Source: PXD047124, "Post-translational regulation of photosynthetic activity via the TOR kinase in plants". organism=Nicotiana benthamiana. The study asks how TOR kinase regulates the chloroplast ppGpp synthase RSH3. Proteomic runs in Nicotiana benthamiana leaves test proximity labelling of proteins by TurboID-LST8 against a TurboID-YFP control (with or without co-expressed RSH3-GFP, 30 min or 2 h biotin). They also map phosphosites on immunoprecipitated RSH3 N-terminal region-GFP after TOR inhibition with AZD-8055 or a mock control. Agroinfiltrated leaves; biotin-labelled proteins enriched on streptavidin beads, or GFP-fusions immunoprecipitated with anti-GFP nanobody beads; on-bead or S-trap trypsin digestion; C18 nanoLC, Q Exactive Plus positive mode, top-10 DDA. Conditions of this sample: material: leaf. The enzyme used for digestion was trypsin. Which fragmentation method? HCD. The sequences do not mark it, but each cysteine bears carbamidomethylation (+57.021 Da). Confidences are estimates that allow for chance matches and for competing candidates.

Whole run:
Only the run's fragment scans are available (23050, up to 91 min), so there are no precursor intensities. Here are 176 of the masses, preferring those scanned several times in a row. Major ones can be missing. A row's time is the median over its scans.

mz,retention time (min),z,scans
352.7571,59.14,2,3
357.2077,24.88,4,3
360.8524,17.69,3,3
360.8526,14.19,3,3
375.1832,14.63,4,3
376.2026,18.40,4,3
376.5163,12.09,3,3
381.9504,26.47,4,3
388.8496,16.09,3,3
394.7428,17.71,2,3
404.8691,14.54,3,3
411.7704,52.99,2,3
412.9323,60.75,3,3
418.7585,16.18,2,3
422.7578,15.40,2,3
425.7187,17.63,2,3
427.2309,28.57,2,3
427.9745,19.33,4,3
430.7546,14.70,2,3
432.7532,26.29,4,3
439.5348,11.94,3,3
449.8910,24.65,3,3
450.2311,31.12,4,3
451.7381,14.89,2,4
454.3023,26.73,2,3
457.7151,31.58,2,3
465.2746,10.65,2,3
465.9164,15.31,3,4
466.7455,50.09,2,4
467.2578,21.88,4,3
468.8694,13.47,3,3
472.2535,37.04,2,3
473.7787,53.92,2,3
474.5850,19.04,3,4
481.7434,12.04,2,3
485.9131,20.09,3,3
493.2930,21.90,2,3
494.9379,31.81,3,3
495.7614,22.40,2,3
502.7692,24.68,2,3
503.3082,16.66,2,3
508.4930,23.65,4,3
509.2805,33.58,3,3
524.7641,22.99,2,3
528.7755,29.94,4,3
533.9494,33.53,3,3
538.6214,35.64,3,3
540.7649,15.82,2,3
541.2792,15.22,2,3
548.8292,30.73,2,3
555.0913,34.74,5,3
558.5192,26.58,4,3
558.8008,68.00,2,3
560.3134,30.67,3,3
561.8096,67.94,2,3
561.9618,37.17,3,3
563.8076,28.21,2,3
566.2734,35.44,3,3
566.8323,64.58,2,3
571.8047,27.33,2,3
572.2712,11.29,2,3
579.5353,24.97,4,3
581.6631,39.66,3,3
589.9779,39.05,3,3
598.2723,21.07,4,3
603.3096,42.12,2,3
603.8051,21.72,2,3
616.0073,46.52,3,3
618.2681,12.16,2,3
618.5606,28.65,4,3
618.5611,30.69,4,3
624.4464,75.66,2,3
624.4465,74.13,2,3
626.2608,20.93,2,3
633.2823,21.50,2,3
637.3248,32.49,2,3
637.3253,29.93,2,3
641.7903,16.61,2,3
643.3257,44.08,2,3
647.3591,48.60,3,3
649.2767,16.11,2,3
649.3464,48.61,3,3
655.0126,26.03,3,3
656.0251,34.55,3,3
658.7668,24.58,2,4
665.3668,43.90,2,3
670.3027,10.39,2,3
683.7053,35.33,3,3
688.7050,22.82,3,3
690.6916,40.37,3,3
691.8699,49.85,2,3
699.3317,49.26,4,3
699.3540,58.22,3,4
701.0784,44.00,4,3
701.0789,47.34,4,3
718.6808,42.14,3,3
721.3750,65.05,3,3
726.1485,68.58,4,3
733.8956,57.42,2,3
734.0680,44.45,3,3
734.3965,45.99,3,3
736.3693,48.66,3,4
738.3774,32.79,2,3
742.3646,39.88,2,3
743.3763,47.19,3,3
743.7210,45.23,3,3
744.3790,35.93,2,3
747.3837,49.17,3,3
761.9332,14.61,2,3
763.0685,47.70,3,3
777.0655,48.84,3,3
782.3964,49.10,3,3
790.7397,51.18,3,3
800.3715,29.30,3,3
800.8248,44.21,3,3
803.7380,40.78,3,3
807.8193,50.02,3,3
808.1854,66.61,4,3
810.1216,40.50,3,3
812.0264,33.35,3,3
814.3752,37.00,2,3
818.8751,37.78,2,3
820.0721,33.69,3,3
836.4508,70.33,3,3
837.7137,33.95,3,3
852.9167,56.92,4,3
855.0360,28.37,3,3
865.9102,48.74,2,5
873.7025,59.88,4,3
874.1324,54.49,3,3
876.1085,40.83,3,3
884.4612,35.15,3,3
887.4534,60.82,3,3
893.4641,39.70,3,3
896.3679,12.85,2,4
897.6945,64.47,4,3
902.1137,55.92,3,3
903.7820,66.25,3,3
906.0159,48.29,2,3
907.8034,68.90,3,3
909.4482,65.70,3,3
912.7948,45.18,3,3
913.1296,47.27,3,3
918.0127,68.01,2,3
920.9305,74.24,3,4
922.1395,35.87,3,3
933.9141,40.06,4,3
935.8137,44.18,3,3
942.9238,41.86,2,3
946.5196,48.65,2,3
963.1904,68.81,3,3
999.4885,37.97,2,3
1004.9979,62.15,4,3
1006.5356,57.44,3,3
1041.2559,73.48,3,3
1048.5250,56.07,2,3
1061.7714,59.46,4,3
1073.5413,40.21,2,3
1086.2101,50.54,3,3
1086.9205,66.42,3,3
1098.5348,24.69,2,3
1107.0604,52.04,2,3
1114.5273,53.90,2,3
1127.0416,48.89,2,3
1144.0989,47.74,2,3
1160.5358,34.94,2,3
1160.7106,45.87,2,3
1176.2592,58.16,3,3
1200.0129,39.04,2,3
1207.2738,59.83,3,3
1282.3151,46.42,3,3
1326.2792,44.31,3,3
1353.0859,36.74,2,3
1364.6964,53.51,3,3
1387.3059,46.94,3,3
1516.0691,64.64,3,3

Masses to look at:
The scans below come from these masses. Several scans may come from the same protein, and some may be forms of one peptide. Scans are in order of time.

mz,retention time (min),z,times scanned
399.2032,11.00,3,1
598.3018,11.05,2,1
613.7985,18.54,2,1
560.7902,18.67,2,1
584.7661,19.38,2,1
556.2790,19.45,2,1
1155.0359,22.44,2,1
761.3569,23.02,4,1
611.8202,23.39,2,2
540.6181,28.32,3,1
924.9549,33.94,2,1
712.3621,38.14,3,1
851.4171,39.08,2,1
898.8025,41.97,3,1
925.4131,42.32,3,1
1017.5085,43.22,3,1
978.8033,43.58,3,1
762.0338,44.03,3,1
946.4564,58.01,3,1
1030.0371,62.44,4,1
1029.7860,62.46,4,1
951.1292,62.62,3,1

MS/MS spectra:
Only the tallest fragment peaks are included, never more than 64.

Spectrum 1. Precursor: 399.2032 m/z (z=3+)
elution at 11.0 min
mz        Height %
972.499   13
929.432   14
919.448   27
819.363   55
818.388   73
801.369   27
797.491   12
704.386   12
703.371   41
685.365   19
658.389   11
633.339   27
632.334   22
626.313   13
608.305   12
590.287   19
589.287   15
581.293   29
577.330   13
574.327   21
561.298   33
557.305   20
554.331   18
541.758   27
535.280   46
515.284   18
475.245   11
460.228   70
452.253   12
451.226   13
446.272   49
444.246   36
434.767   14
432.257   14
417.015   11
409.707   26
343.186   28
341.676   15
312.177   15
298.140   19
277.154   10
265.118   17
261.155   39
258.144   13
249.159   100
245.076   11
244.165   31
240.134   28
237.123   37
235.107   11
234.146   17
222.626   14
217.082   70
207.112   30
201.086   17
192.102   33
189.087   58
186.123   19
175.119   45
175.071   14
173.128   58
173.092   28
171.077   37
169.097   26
Interpreted peaks:
261.16 y2
446.27 y4
574.33 y5
703.37 y6
409.71 y7^2
919.45 y8
460.23 y8^2
541.76 y9^2
277.15 b2
557.31 y5-17
685.37 y6-18
343.19 y6-18^2
801.37 y7-17
451.23 y8-18^2
249.16 a2
Peptide matches:
  LYTDEQGKNK: very strong

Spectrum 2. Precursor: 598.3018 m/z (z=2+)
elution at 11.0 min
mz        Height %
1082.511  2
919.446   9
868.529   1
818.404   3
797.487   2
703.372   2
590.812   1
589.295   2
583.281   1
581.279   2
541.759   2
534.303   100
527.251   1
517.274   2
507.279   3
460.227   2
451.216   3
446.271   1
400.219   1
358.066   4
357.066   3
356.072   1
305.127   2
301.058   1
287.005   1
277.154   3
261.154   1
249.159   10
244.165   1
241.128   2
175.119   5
Same neutral mass as scan 1, at another charge and at about the same time. The peaks in common include that scan's b2, y2, y4, y6, y8, y8^2 and y9^2.
Interpreted peaks:
261.15 y2
446.27 y4
703.37 y6
818.40 y7
919.45 y8
460.23 y8^2
1082.51 y9
541.76 y9^2
277.15 b2
249.16 a2
589.30 p-18^2
Peptide matches:
  LYTDEQGKNK: very strong

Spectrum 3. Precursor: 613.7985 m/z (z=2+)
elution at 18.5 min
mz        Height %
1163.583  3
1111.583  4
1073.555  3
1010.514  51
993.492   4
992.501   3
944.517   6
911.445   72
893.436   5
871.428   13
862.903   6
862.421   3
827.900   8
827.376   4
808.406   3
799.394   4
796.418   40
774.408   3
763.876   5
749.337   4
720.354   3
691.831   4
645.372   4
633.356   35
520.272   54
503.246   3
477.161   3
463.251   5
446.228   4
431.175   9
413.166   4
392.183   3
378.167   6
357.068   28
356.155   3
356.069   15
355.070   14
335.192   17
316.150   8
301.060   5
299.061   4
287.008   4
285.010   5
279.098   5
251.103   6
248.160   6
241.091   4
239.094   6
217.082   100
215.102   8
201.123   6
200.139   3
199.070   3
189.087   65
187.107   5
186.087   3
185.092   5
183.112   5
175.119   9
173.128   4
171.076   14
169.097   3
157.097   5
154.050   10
Interpreted peaks:
248.16 y2
335.19 y3
463.25 y4
520.27 y5
633.36 y6
796.42 y7
911.45 y8
1010.51 y9
217.08 b2
316.15 b3
431.18 b4
446.23 y4-17
503.25 y5-17
893.44 y8-18
992.50 y9-18
993.49 y9-17
199.07 b2-18
413.17 b4-18
189.09 a2
186.09 int(GQ)
187.11 int(VD-28)
215.10 int(VD)
251.10 int(DY-28)
279.10 int(DY)
378.17 int(VDY)
392.18 int(DYL)
Peptide matches:
  SEVDYLGQSTK: very strong

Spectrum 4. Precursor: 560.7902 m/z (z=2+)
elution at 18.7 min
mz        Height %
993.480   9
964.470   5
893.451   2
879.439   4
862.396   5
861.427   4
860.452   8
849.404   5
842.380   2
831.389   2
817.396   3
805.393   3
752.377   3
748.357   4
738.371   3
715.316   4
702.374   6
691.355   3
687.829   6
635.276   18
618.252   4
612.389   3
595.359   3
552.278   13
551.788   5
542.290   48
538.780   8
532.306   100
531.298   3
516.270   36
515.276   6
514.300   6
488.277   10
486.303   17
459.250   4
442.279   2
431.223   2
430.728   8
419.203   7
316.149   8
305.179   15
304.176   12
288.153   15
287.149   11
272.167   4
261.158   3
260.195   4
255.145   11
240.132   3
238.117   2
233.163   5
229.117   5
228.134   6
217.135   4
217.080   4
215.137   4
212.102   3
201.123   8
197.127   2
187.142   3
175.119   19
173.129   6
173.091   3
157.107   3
Interpreted peaks:
175.12 y1
272.17 y2
486.30 y4
702.37 y6
817.40 y7
964.47 y8
304.18 b2
419.20 b3
635.28 b5
748.36 b6
849.40 b7
157.11 y1-18
255.15 y2-17
287.15 b2-17
618.25 b5-17
831.39 b7-18
551.79 p-18^2
552.28 p-17^2
Peptide matches:
  RFDTDLTPR: very strong

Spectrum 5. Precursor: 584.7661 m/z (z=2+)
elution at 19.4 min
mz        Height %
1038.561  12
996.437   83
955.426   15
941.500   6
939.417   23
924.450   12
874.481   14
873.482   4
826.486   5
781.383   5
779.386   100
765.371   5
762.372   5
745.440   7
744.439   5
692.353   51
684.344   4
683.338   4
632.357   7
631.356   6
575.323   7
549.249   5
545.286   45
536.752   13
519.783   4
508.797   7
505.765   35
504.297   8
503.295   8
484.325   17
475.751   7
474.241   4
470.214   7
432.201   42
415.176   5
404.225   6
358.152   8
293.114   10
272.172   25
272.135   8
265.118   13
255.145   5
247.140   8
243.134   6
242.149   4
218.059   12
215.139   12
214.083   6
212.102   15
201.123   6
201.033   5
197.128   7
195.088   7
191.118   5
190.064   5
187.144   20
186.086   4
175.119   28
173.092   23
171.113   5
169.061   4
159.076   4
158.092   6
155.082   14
Interpreted peaks:
175.12 y1
272.17 y2
432.20 y3
545.29 y4
692.35 y5
779.39 y6
939.42 y7
470.21 y7^2
996.44 y8
549.25 y9^2
173.09 b2
158.09 y1-17
255.15 y2-17
415.18 y3-17
155.08 b2-18
212.10 b3-18
159.08 int(TG)
190.06 int(GC-28)
218.06 int(GC)
Peptide matches:
  ATGCSFICPR: very strong
Further peaks fit a co-eluting peptide: YEELQVTAGR (2+), giving b2 293.11, y4 404.23, y5 503.30, y6 631.36, y7 744.44, y8 873.48

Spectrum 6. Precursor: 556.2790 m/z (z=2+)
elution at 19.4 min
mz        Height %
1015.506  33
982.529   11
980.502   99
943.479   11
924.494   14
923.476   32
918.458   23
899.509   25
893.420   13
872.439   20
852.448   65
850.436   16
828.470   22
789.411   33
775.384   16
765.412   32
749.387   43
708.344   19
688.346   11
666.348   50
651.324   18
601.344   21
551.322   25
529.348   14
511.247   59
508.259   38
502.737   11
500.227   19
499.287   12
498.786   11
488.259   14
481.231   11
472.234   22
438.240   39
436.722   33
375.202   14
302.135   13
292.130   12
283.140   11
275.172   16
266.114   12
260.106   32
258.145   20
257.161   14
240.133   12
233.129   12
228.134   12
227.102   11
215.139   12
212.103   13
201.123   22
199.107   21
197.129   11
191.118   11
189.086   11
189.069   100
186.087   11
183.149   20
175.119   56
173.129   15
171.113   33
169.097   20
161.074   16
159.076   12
Interpreted peaks:
275.17 y2
438.24 y3
551.32 y4
666.35 y5
765.41 y6
852.45 y7
923.48 y8
980.50 y9
189.07 b2
260.11 b3
257.16 y2-18
258.15 y2-17
161.07 a2
302.14 int(SVD)
Peptide matches:
  MGASVDIYQK: very strong

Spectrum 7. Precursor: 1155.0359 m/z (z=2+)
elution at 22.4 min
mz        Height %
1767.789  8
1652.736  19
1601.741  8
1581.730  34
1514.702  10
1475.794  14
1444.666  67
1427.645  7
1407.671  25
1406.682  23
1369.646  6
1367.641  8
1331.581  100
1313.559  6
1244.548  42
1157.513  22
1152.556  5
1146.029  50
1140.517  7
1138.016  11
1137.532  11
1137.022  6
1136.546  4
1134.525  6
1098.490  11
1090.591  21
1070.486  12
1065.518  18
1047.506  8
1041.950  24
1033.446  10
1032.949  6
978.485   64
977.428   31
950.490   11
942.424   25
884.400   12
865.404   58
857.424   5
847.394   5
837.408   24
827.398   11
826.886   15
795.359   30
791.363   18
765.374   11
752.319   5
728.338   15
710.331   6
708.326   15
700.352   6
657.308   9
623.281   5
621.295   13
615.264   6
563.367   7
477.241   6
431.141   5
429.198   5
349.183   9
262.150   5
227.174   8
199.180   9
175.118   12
Interpreted peaks:
175.12 y1
262.15 y2
349.18 y3
477.24 y4
621.30 y6
708.33 y7
795.36 y8
942.42 y9
1070.49 y10
1157.51 y11
1244.55 y12
1331.58 y13
1444.67 y14
1581.73 y15
791.36 y15^2
826.89 y16^2
1767.79 y17
884.40 y17^2
977.43 y19^2
1041.95 y20^2
1098.49 y21^2
227.17 b2
657.31 b6
728.34 b7
865.40 b8
978.49 b9
1065.52 b10
1152.56 b11
1367.64 b13
1514.70 b14
1601.74 b15
1313.56 y13-18
1427.65 y14-17
1032.95 y20-18^2
1033.45 y20-17^2
710.33 b7-18
847.39 b8-18
1047.51 b10-18
199.18 a2
700.35 a7
837.41 a8
950.49 a9
1146.03 p-18^2
429.20 int(LEGE)
431.14 int(EGED)
Peptide matches:
  LLEGEDAHLSSSQFSSGSQSSR: very strong

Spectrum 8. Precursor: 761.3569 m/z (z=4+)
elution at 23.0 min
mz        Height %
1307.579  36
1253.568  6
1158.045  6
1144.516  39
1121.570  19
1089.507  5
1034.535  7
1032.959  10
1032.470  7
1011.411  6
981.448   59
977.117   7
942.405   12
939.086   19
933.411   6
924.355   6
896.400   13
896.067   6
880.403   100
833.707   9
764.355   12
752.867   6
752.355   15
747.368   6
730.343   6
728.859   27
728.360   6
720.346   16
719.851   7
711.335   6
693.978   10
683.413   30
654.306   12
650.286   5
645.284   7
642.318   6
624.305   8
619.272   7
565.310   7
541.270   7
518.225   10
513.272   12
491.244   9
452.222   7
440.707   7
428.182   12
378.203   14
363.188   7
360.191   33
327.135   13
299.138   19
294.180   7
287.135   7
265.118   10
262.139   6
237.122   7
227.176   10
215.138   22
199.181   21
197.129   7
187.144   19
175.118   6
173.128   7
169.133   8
Interpreted peaks:
175.12 y1
541.27 y10^2
764.36 y15^2
1032.47 y20^2
896.07 y26^3
939.09 y27^3
227.18 b2
728.36 b7
199.18 a2
896.40 y26^3+i
Peptide matches:
  LLEGEDAHLSSSQFSSGSQSSRDVTSSSR selected as M+1: moderate
  LLEGEDAHLSSSQ[+0.9840]FSSGSQSSRDVTSSSR: very weak

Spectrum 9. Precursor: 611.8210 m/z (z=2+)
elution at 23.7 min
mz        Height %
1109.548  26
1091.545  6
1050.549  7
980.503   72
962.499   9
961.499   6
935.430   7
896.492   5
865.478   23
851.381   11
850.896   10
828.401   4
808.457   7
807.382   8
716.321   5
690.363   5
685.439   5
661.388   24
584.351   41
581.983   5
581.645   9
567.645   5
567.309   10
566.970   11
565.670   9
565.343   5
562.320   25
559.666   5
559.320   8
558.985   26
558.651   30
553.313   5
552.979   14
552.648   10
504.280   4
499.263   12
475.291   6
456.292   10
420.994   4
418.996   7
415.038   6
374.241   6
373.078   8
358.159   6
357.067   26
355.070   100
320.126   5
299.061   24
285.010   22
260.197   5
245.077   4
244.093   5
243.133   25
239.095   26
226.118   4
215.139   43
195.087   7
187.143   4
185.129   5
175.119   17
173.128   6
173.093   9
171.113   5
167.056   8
Interpreted peaks:
260.20 y2
374.24 y4
475.29 y5
562.32 y6
661.39 y7
808.46 y8
865.48 y9
980.50 y10
1109.55 y11
243.13 b2
358.16 b3
962.50 y10-18
1091.55 y11-18
215.14 a2
320.13 int(DGF)
Peptide matches:
  IEDGFVSTGGIK: very strong

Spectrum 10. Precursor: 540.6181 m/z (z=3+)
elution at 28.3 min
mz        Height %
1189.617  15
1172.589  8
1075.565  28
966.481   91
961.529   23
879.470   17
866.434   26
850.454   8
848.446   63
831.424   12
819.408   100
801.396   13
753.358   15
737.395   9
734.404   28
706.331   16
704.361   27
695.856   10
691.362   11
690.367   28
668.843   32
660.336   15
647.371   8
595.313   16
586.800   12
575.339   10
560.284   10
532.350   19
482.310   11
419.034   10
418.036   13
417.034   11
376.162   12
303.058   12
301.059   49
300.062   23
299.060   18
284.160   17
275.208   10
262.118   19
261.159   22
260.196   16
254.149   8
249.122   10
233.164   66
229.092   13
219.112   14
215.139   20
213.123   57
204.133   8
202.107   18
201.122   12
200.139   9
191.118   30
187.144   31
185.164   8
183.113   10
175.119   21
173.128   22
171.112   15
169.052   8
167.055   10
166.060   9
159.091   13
Interpreted peaks: no ion series assigned
Peptide matches: no reliable match

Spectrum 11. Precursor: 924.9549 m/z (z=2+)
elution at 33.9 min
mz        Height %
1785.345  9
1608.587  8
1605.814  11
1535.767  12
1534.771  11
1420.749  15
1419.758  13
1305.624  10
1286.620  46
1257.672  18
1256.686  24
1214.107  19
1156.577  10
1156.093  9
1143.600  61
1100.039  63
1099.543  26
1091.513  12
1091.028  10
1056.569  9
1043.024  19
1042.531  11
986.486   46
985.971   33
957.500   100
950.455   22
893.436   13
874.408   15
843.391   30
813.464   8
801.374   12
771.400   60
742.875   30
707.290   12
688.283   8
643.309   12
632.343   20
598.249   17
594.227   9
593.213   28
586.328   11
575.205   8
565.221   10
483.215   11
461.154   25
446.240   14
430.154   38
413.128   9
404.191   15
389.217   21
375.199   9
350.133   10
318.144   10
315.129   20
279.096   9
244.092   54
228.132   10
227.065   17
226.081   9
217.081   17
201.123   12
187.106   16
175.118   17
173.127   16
Interpreted peaks:
187.11 y2
632.34 y6
957.50 y9
1056.57 y10
1143.60 y11
1256.69 y12
1419.76 y13
1534.77 y14
1605.81 y15
244.09 b2
315.13 b3
430.15 b4
593.21 b5
226.08 b2-18
227.07 b2-17
413.13 b4-17
575.21 b5-18
688.28 b6-18
565.22 a5
318.14 int(GPY)
350.13 int(ADY)
389.22 int(PYK)
446.24 int(GPYK)
643.31 int(PVEGPY)
1420.75 y13+i
1535.77 y14+i
Peptide matches:
  DQADYISVPVEGPYKPA: very strong

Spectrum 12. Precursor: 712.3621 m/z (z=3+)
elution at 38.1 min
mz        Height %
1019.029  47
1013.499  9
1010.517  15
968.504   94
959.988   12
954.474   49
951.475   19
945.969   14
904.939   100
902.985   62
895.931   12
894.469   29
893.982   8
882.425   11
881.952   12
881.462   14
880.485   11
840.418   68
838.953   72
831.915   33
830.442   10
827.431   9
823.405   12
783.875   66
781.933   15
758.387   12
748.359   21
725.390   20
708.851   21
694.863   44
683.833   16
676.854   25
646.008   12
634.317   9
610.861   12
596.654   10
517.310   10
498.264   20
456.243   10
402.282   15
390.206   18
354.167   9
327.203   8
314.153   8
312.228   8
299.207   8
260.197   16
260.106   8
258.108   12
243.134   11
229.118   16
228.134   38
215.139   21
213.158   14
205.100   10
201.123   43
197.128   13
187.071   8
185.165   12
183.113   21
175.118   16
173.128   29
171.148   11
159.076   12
Interpreted peaks:
175.12 y1
390.21 y3
683.83 y11^2
748.36 y12^2
783.88 y13^2
840.42 y14^2
904.94 y15^2
954.47 y16^2
228.13 b3
327.20 b4
456.24 b5
895.93 y15-18^2
945.97 y16-17^2
299.21 a4
Peptide matches:
  AGVVEIAEVIYNRDTDQSR: very strong

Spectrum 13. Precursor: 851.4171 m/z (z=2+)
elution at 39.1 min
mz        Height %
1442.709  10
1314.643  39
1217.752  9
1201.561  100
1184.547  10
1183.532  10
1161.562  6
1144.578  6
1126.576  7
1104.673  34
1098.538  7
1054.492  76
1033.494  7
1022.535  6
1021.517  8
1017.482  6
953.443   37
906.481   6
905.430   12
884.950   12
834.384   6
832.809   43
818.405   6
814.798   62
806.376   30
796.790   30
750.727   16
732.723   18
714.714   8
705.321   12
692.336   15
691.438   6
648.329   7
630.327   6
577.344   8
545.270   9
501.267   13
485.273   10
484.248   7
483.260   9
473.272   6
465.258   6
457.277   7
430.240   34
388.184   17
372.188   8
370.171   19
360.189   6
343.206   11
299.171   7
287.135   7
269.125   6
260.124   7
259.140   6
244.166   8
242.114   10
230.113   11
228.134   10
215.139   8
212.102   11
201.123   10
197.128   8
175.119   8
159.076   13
Interpreted peaks:
175.12 y1
343.21 y3
430.24 y4
545.27 y5
692.34 y6
806.38 y7
953.44 y8
1054.49 y9
1201.56 y10
1314.64 y11
1442.71 y12
159.08 b2
260.12 b3
388.18 b4
501.27 b5
648.33 b6
1184.55 y10-17
242.11 b3-18
370.17 b4-18
483.26 b5-18
630.33 b6-18
360.19 a4
473.27 a5
212.10 int(TQ-18)
230.11 int(TQ)
269.13 int(GTQ-18)
287.14 int(GTQ)
Peptide matches:
  TGTQLFTFNFDSPAR: very strong

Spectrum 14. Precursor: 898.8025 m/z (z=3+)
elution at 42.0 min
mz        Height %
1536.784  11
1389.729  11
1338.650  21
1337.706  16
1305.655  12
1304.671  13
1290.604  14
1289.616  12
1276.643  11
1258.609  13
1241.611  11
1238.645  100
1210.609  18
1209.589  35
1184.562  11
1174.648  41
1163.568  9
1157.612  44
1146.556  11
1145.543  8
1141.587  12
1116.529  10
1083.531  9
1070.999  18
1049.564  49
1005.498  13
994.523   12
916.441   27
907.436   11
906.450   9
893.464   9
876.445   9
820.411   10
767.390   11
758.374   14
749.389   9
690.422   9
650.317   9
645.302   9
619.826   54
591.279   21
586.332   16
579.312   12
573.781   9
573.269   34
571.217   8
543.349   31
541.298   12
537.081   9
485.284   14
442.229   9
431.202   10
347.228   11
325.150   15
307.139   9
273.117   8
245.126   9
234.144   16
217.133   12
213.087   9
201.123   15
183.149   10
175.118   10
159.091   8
Interpreted peaks:
234.14 y2
893.46 y8
994.52 y9
1141.59 y10
1238.65 y11
619.83 y11^2
1337.71 y12
591.28 b6
916.44 b9
1258.61 b13
876.45 y8-17
1174.65 y11-64
573.27 b6-18
442.23 int(PGSTV)
541.30 int(PGSTVV)
Peptide matches:
  ASPTSFPDIPGSTVVPFTTM[+15.9949]QIAVSK: moderate

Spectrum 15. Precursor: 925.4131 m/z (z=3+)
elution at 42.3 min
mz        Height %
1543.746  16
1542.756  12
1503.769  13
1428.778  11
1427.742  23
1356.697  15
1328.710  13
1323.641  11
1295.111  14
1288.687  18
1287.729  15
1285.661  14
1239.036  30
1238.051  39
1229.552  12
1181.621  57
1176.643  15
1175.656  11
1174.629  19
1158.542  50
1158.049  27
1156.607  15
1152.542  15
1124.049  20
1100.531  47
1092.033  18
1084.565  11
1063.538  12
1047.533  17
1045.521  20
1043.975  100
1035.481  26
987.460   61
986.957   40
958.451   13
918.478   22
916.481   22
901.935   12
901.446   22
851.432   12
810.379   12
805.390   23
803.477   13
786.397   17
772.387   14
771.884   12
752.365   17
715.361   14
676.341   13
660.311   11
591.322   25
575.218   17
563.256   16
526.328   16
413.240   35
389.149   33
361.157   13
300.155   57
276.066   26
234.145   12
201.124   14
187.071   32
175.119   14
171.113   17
Interpreted peaks:
1156.61 y9
1285.66 y10
1356.70 y11
1427.74 y12
1542.76 y13
771.88 y13^2
901.45 y15^2
958.45 y16^2
986.96 y17^2
1043.98 y18^2
1100.53 y19^2
1158.05 y20^2
1238.05 y21^2
187.07 b2
300.16 b3
575.22 b5
1035.48 y18-17^2
1092.03 y19-17^2
1229.55 y21-17^2
389.15 int(ICD)
772.39 y13^2+i
987.46 y17^2+i
1158.54 y20^2+i
Peptide matches:
  GEICDINGNCVDAAEDEFFRLTTK: strong
Further peaks fit a co-eluting peptide: GLELIPSENFTSVSVM[+15.9949]QAVGSVM[+15.9949]TNK (3+), giving b2 171.11, b4 413.24, b5 526.33, y7 752.37, y8 851.43

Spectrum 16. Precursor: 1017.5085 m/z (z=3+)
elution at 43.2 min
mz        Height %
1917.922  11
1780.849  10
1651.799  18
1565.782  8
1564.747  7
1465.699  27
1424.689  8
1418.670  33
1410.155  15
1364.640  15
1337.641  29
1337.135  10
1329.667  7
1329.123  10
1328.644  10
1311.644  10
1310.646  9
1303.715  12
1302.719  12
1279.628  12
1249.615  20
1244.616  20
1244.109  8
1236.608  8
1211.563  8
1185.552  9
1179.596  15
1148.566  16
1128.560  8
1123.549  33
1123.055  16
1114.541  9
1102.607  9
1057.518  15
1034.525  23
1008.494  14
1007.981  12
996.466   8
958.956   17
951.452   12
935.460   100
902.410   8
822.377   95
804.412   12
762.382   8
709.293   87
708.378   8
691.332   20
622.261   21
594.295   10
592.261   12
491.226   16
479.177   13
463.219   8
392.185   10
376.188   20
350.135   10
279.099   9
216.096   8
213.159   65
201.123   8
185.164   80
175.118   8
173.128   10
Interpreted peaks: no ion series assigned
Peptide matches: no reliable match
Seems to contain ions of: VLYDAEISQIHQSVTDTNVILSMDNSR (3+), giving y1 175.12, b2 213.16, y5 622.26, b6 691.33, y6 709.29, b7 804.41, y7 822.38, y8 935.46, y9 1034.53, y10 1148.57, y11 1249.62, y12 1364.64, y13 1465.70, y15 1651.80

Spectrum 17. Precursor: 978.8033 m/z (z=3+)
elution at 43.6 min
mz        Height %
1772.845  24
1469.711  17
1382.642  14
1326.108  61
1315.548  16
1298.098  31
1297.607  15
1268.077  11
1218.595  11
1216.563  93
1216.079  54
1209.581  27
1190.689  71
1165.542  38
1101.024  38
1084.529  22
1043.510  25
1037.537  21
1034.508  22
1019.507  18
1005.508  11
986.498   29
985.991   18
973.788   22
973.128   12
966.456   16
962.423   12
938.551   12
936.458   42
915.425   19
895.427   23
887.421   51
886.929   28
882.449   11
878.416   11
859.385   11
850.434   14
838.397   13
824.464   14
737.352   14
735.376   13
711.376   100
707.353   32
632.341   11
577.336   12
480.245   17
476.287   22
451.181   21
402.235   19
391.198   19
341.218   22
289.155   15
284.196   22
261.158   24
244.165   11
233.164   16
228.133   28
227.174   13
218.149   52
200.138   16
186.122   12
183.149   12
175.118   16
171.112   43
Interpreted peaks:
218.15 y2
480.25 y4
1037.54 y9
1209.58 y11
1469.71 y13
735.38 y13^2
1772.85 y16
886.93 y16^2
936.46 y17^2
985.99 y18^2
1043.51 y19^2
1101.02 y20^2
1165.54 y21^2
1216.08 y22^2
1297.61 y23^2
1326.11 y24^2
1382.64 y25^2
171.11 b2
284.20 b3
341.22 b4
1084.53 b20^2
200.14 y2-18
878.42 y16-17^2
1034.51 y19-18^2
973.13 p-17^3
227.17 int(IL)
233.16 int(FI-28)
261.16 int(FI)
451.18 int(GYTE)
986.50 y18^2+i
1298.10 y23^2+i
Peptide matches:
  GILGYTEDDVVSTDFIGDNRSSIFDAK: very strong

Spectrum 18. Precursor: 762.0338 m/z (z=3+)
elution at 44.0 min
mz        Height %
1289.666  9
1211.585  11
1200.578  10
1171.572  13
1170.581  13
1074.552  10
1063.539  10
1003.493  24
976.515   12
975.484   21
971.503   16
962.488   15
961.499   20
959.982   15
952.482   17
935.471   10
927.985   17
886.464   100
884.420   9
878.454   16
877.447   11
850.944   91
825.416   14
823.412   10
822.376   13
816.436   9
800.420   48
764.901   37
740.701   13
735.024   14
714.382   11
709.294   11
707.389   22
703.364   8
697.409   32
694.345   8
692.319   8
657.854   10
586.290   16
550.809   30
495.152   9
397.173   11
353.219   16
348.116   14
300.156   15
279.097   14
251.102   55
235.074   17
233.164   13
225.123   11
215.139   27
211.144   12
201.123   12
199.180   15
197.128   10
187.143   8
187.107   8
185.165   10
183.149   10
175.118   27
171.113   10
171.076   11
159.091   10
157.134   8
Interpreted peaks:
175.12 y1
550.81 y9^2
657.85 y11^2
707.39 y12^2
764.90 y13^2
800.42 y14^2
850.94 y15^2
886.46 y16^2
959.98 y17^2
1003.49 y18^2
279.10 b2
877.45 y16-18^2
927.99 y17-64^2
971.50 y18-64^2
348.12 b3-18
495.15 b4-18
251.10 a2
740.70 p-64^3
235.07 int(SM[+15.9949])
300.16 int(AEV)
Peptide matches:
  DYSM[+15.9949]ATADVVDAEVRELVER: very strong

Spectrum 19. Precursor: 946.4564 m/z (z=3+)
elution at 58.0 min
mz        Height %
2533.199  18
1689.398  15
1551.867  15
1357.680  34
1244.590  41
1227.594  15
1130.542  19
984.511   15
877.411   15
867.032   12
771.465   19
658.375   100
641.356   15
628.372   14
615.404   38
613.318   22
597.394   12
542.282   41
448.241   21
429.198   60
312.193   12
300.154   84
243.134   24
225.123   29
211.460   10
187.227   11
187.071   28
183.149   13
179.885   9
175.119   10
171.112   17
Interpreted peaks:
448.24 y4
658.38 y6
771.47 y7
1130.54 y10
1244.59 y11
1357.68 y12
243.13 b2
300.15 b3
429.20 b4
641.36 y6-17
1227.59 y11-17
225.12 b2-18
171.11 int(LG)
187.07 int(GE)
312.19 int(PIT)
Peptide matches:
  [+42.0106]-SLGEVACTYACLILNDEDIPITAEK: strong

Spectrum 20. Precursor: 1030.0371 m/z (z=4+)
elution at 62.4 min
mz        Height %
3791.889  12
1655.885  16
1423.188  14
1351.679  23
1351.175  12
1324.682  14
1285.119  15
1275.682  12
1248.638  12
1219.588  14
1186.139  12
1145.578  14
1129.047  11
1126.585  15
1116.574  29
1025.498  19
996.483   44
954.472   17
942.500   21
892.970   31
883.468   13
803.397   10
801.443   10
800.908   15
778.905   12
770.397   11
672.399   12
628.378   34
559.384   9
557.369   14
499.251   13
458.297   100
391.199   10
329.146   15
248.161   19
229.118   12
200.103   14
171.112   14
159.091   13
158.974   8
Interpreted peaks:
248.16 y2
458.30 y4
557.37 y5
672.40 y6
1116.57 y10
200.10 b2
329.15 b3
499.25 b5
1126.59 b11
778.91 b15^2
1655.89 b16
892.97 b17^2
942.50 b18^2
883.47 y8-17
1324.68 b13-18
770.40 b15-17^2
171.11 int(AV)
229.12 int(VE)
391.20 int(LYN)
Peptide matches:
  AQEAVVGARPFSETLVEVLYNINEQLQTDDIDVPLTK selected as M+2: moderate

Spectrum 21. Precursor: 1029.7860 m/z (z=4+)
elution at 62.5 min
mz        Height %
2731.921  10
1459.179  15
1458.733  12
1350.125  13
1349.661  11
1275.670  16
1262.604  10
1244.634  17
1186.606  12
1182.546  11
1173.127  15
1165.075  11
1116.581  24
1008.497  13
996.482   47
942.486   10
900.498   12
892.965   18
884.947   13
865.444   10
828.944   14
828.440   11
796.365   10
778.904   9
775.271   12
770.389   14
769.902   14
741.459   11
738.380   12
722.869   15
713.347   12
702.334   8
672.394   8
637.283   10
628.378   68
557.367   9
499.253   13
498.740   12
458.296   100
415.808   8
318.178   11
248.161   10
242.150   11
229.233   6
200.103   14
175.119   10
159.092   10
Interpreted peaks:
248.16 y2
458.30 y4
557.37 y5
672.39 y6
900.50 y8
1116.58 y10
1244.63 y11
200.10 b2
499.25 b5
778.90 b15^2
828.44 b16^2
892.97 b17^2
942.49 b18^2
865.44 b9-17
713.35 b14-18^2
769.90 b15-18^2
770.39 b15-17^2
242.15 int(QL)
828.94 b16^2+i
Peptide matches:
  AQEAVVGARPFSETLVEVLYNINEQLQTDDIDVPLTK selected as M+1: moderate

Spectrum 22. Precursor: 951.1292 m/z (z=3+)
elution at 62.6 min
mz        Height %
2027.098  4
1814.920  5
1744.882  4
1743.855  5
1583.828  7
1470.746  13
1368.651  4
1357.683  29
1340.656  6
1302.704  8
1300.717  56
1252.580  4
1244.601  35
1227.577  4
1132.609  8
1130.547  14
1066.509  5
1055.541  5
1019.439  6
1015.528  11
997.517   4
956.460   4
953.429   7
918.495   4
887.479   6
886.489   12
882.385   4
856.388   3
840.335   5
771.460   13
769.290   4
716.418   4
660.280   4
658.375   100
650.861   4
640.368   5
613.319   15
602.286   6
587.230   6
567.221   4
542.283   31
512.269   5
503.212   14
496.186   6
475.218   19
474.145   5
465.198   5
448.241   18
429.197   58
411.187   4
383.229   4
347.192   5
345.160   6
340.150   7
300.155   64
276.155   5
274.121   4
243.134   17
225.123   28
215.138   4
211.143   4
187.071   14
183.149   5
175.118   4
Interpreted peaks:
276.16 y2
347.19 y3
448.24 y4
658.38 y6
771.46 y7
886.49 y8
1015.53 y9
1130.55 y10
1244.60 y11
1357.68 y12
1814.92 y16
243.13 b2
300.16 b3
429.20 b4
542.28 b5
613.32 b6
640.37 y6-18
997.52 y9-18
1227.58 y11-17
1340.66 y12-17
225.12 b2-18
411.19 b4-18
856.39 b8-18
1019.44 b9-18
215.14 a2
183.15 int(IP-28)
187.07 int(GE)
211.14 int(IP)
274.12 int(CL)
345.16 int(IAC)
383.23 int(PITA)
474.15 int(NDED)
496.19 int(ACTY)
512.27 int(PITAE)
Peptide matches:
  [+42.0106]-SIGEIACTYACLILNDEDIPITAEK: very strong

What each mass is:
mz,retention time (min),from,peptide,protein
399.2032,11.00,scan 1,LYTDEQGKNK,Transcription initiation factor TFIID subunit 15b (A0A1U7XGT1)
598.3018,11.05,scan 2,LYTDEQGKNK,Transcription initiation factor TFIID subunit 15b (A0A1U7XGT1)
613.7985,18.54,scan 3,SEVDYLGQSTK,5'-nucleotidase domain-containing protein 4 isoform X1 (A0A1U7VLG3)
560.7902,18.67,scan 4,RFDTDLTPR,DNA ligase 1-like (A0A1U7W3E8)
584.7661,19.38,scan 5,ATGCSFICPR,cdm
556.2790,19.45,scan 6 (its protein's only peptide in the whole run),MGASVDIYQK,Signal recognition particle subunit SRP72 (A0A1U7W553) (rests on one peptide)
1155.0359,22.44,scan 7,LLEGEDAHLSSSQFSSGSQSSR,"KRT14 of Homo sapiens (or a close relative), a contaminant"
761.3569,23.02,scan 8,LLEGEDAHLSSSQFSSGSQSSRDVTSSSR selected as M+1 (uncertain),"KRT14 of Homo sapiens (or a close relative), a contaminant, if the peptide is right"
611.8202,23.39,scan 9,IEDGFVSTGGIK,cdm
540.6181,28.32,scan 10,unknown,-
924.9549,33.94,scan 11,DQADYISVPVEGPYKPA,SAHH
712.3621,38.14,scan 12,AGVVEIAEVIYNRDTDQSR,"31 kDa ribonucleoprotein, chloroplastic (P19683)"
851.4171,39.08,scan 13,TGTQLFTFNFDSPAR,Eukaryotic translation initiation factor 3 subunit I (A0A1U7WTV6)
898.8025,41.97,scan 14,ASPTSFPDIPGSTVVPFTTM[+15.9949]QIAVSK (uncertain),"Dihydrolipoamide acetyltransferase component of pyruvate dehydrogenase complex (A0A1U7WQG3), if the peptide is right"
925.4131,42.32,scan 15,GEICDINGNCVDAAEDEFFRLTTK,a variant or close relative of ATPC
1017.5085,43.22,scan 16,unknown,-
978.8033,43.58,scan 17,GILGYTEDDVVSTDFIGDNRSSIFDAK,Glyceraldehyde-3-phosphate dehydrogenase (A0A1U7XQW1)
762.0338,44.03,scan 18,DYSM[+15.9949]ATADVVDAEVRELVER,FTSH
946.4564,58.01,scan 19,[+42.0106]-SLGEVACTYACLILNDEDIPITAEK,a variant or close relative of 60S acidic ribosomal protein P1-like (A0A1U7WFP4)
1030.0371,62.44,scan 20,AQEAVVGARPFSETLVEVLYNINEQLQTDDIDVPLTK selected as M+2 (uncertain),"ATPC, if the peptide is right"
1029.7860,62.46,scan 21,AQEAVVGARPFSETLVEVLYNINEQLQTDDIDVPLTK selected as M+1 (uncertain),"ATPC, if the peptide is right"
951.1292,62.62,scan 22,[+42.0106]-SIGEIACTYACLILNDEDIPITAEK,60S acidic ribosomal protein P1-like (A0A1U7WFP4)

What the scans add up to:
- Scans 5 and 9: 2 peptides of Nb cell deth marker (cdm, D4IHB9, Nicotiana benthamiana). These scans cover residues 120-131 and 160-169 of its 201 residues.
- Scans 19 and 22: 2 peptides of 60S acidic ribosomal protein P1-like (LOC104223331, A0A1U7WFP4, Nicotiana sylvestris) or of its close relatives.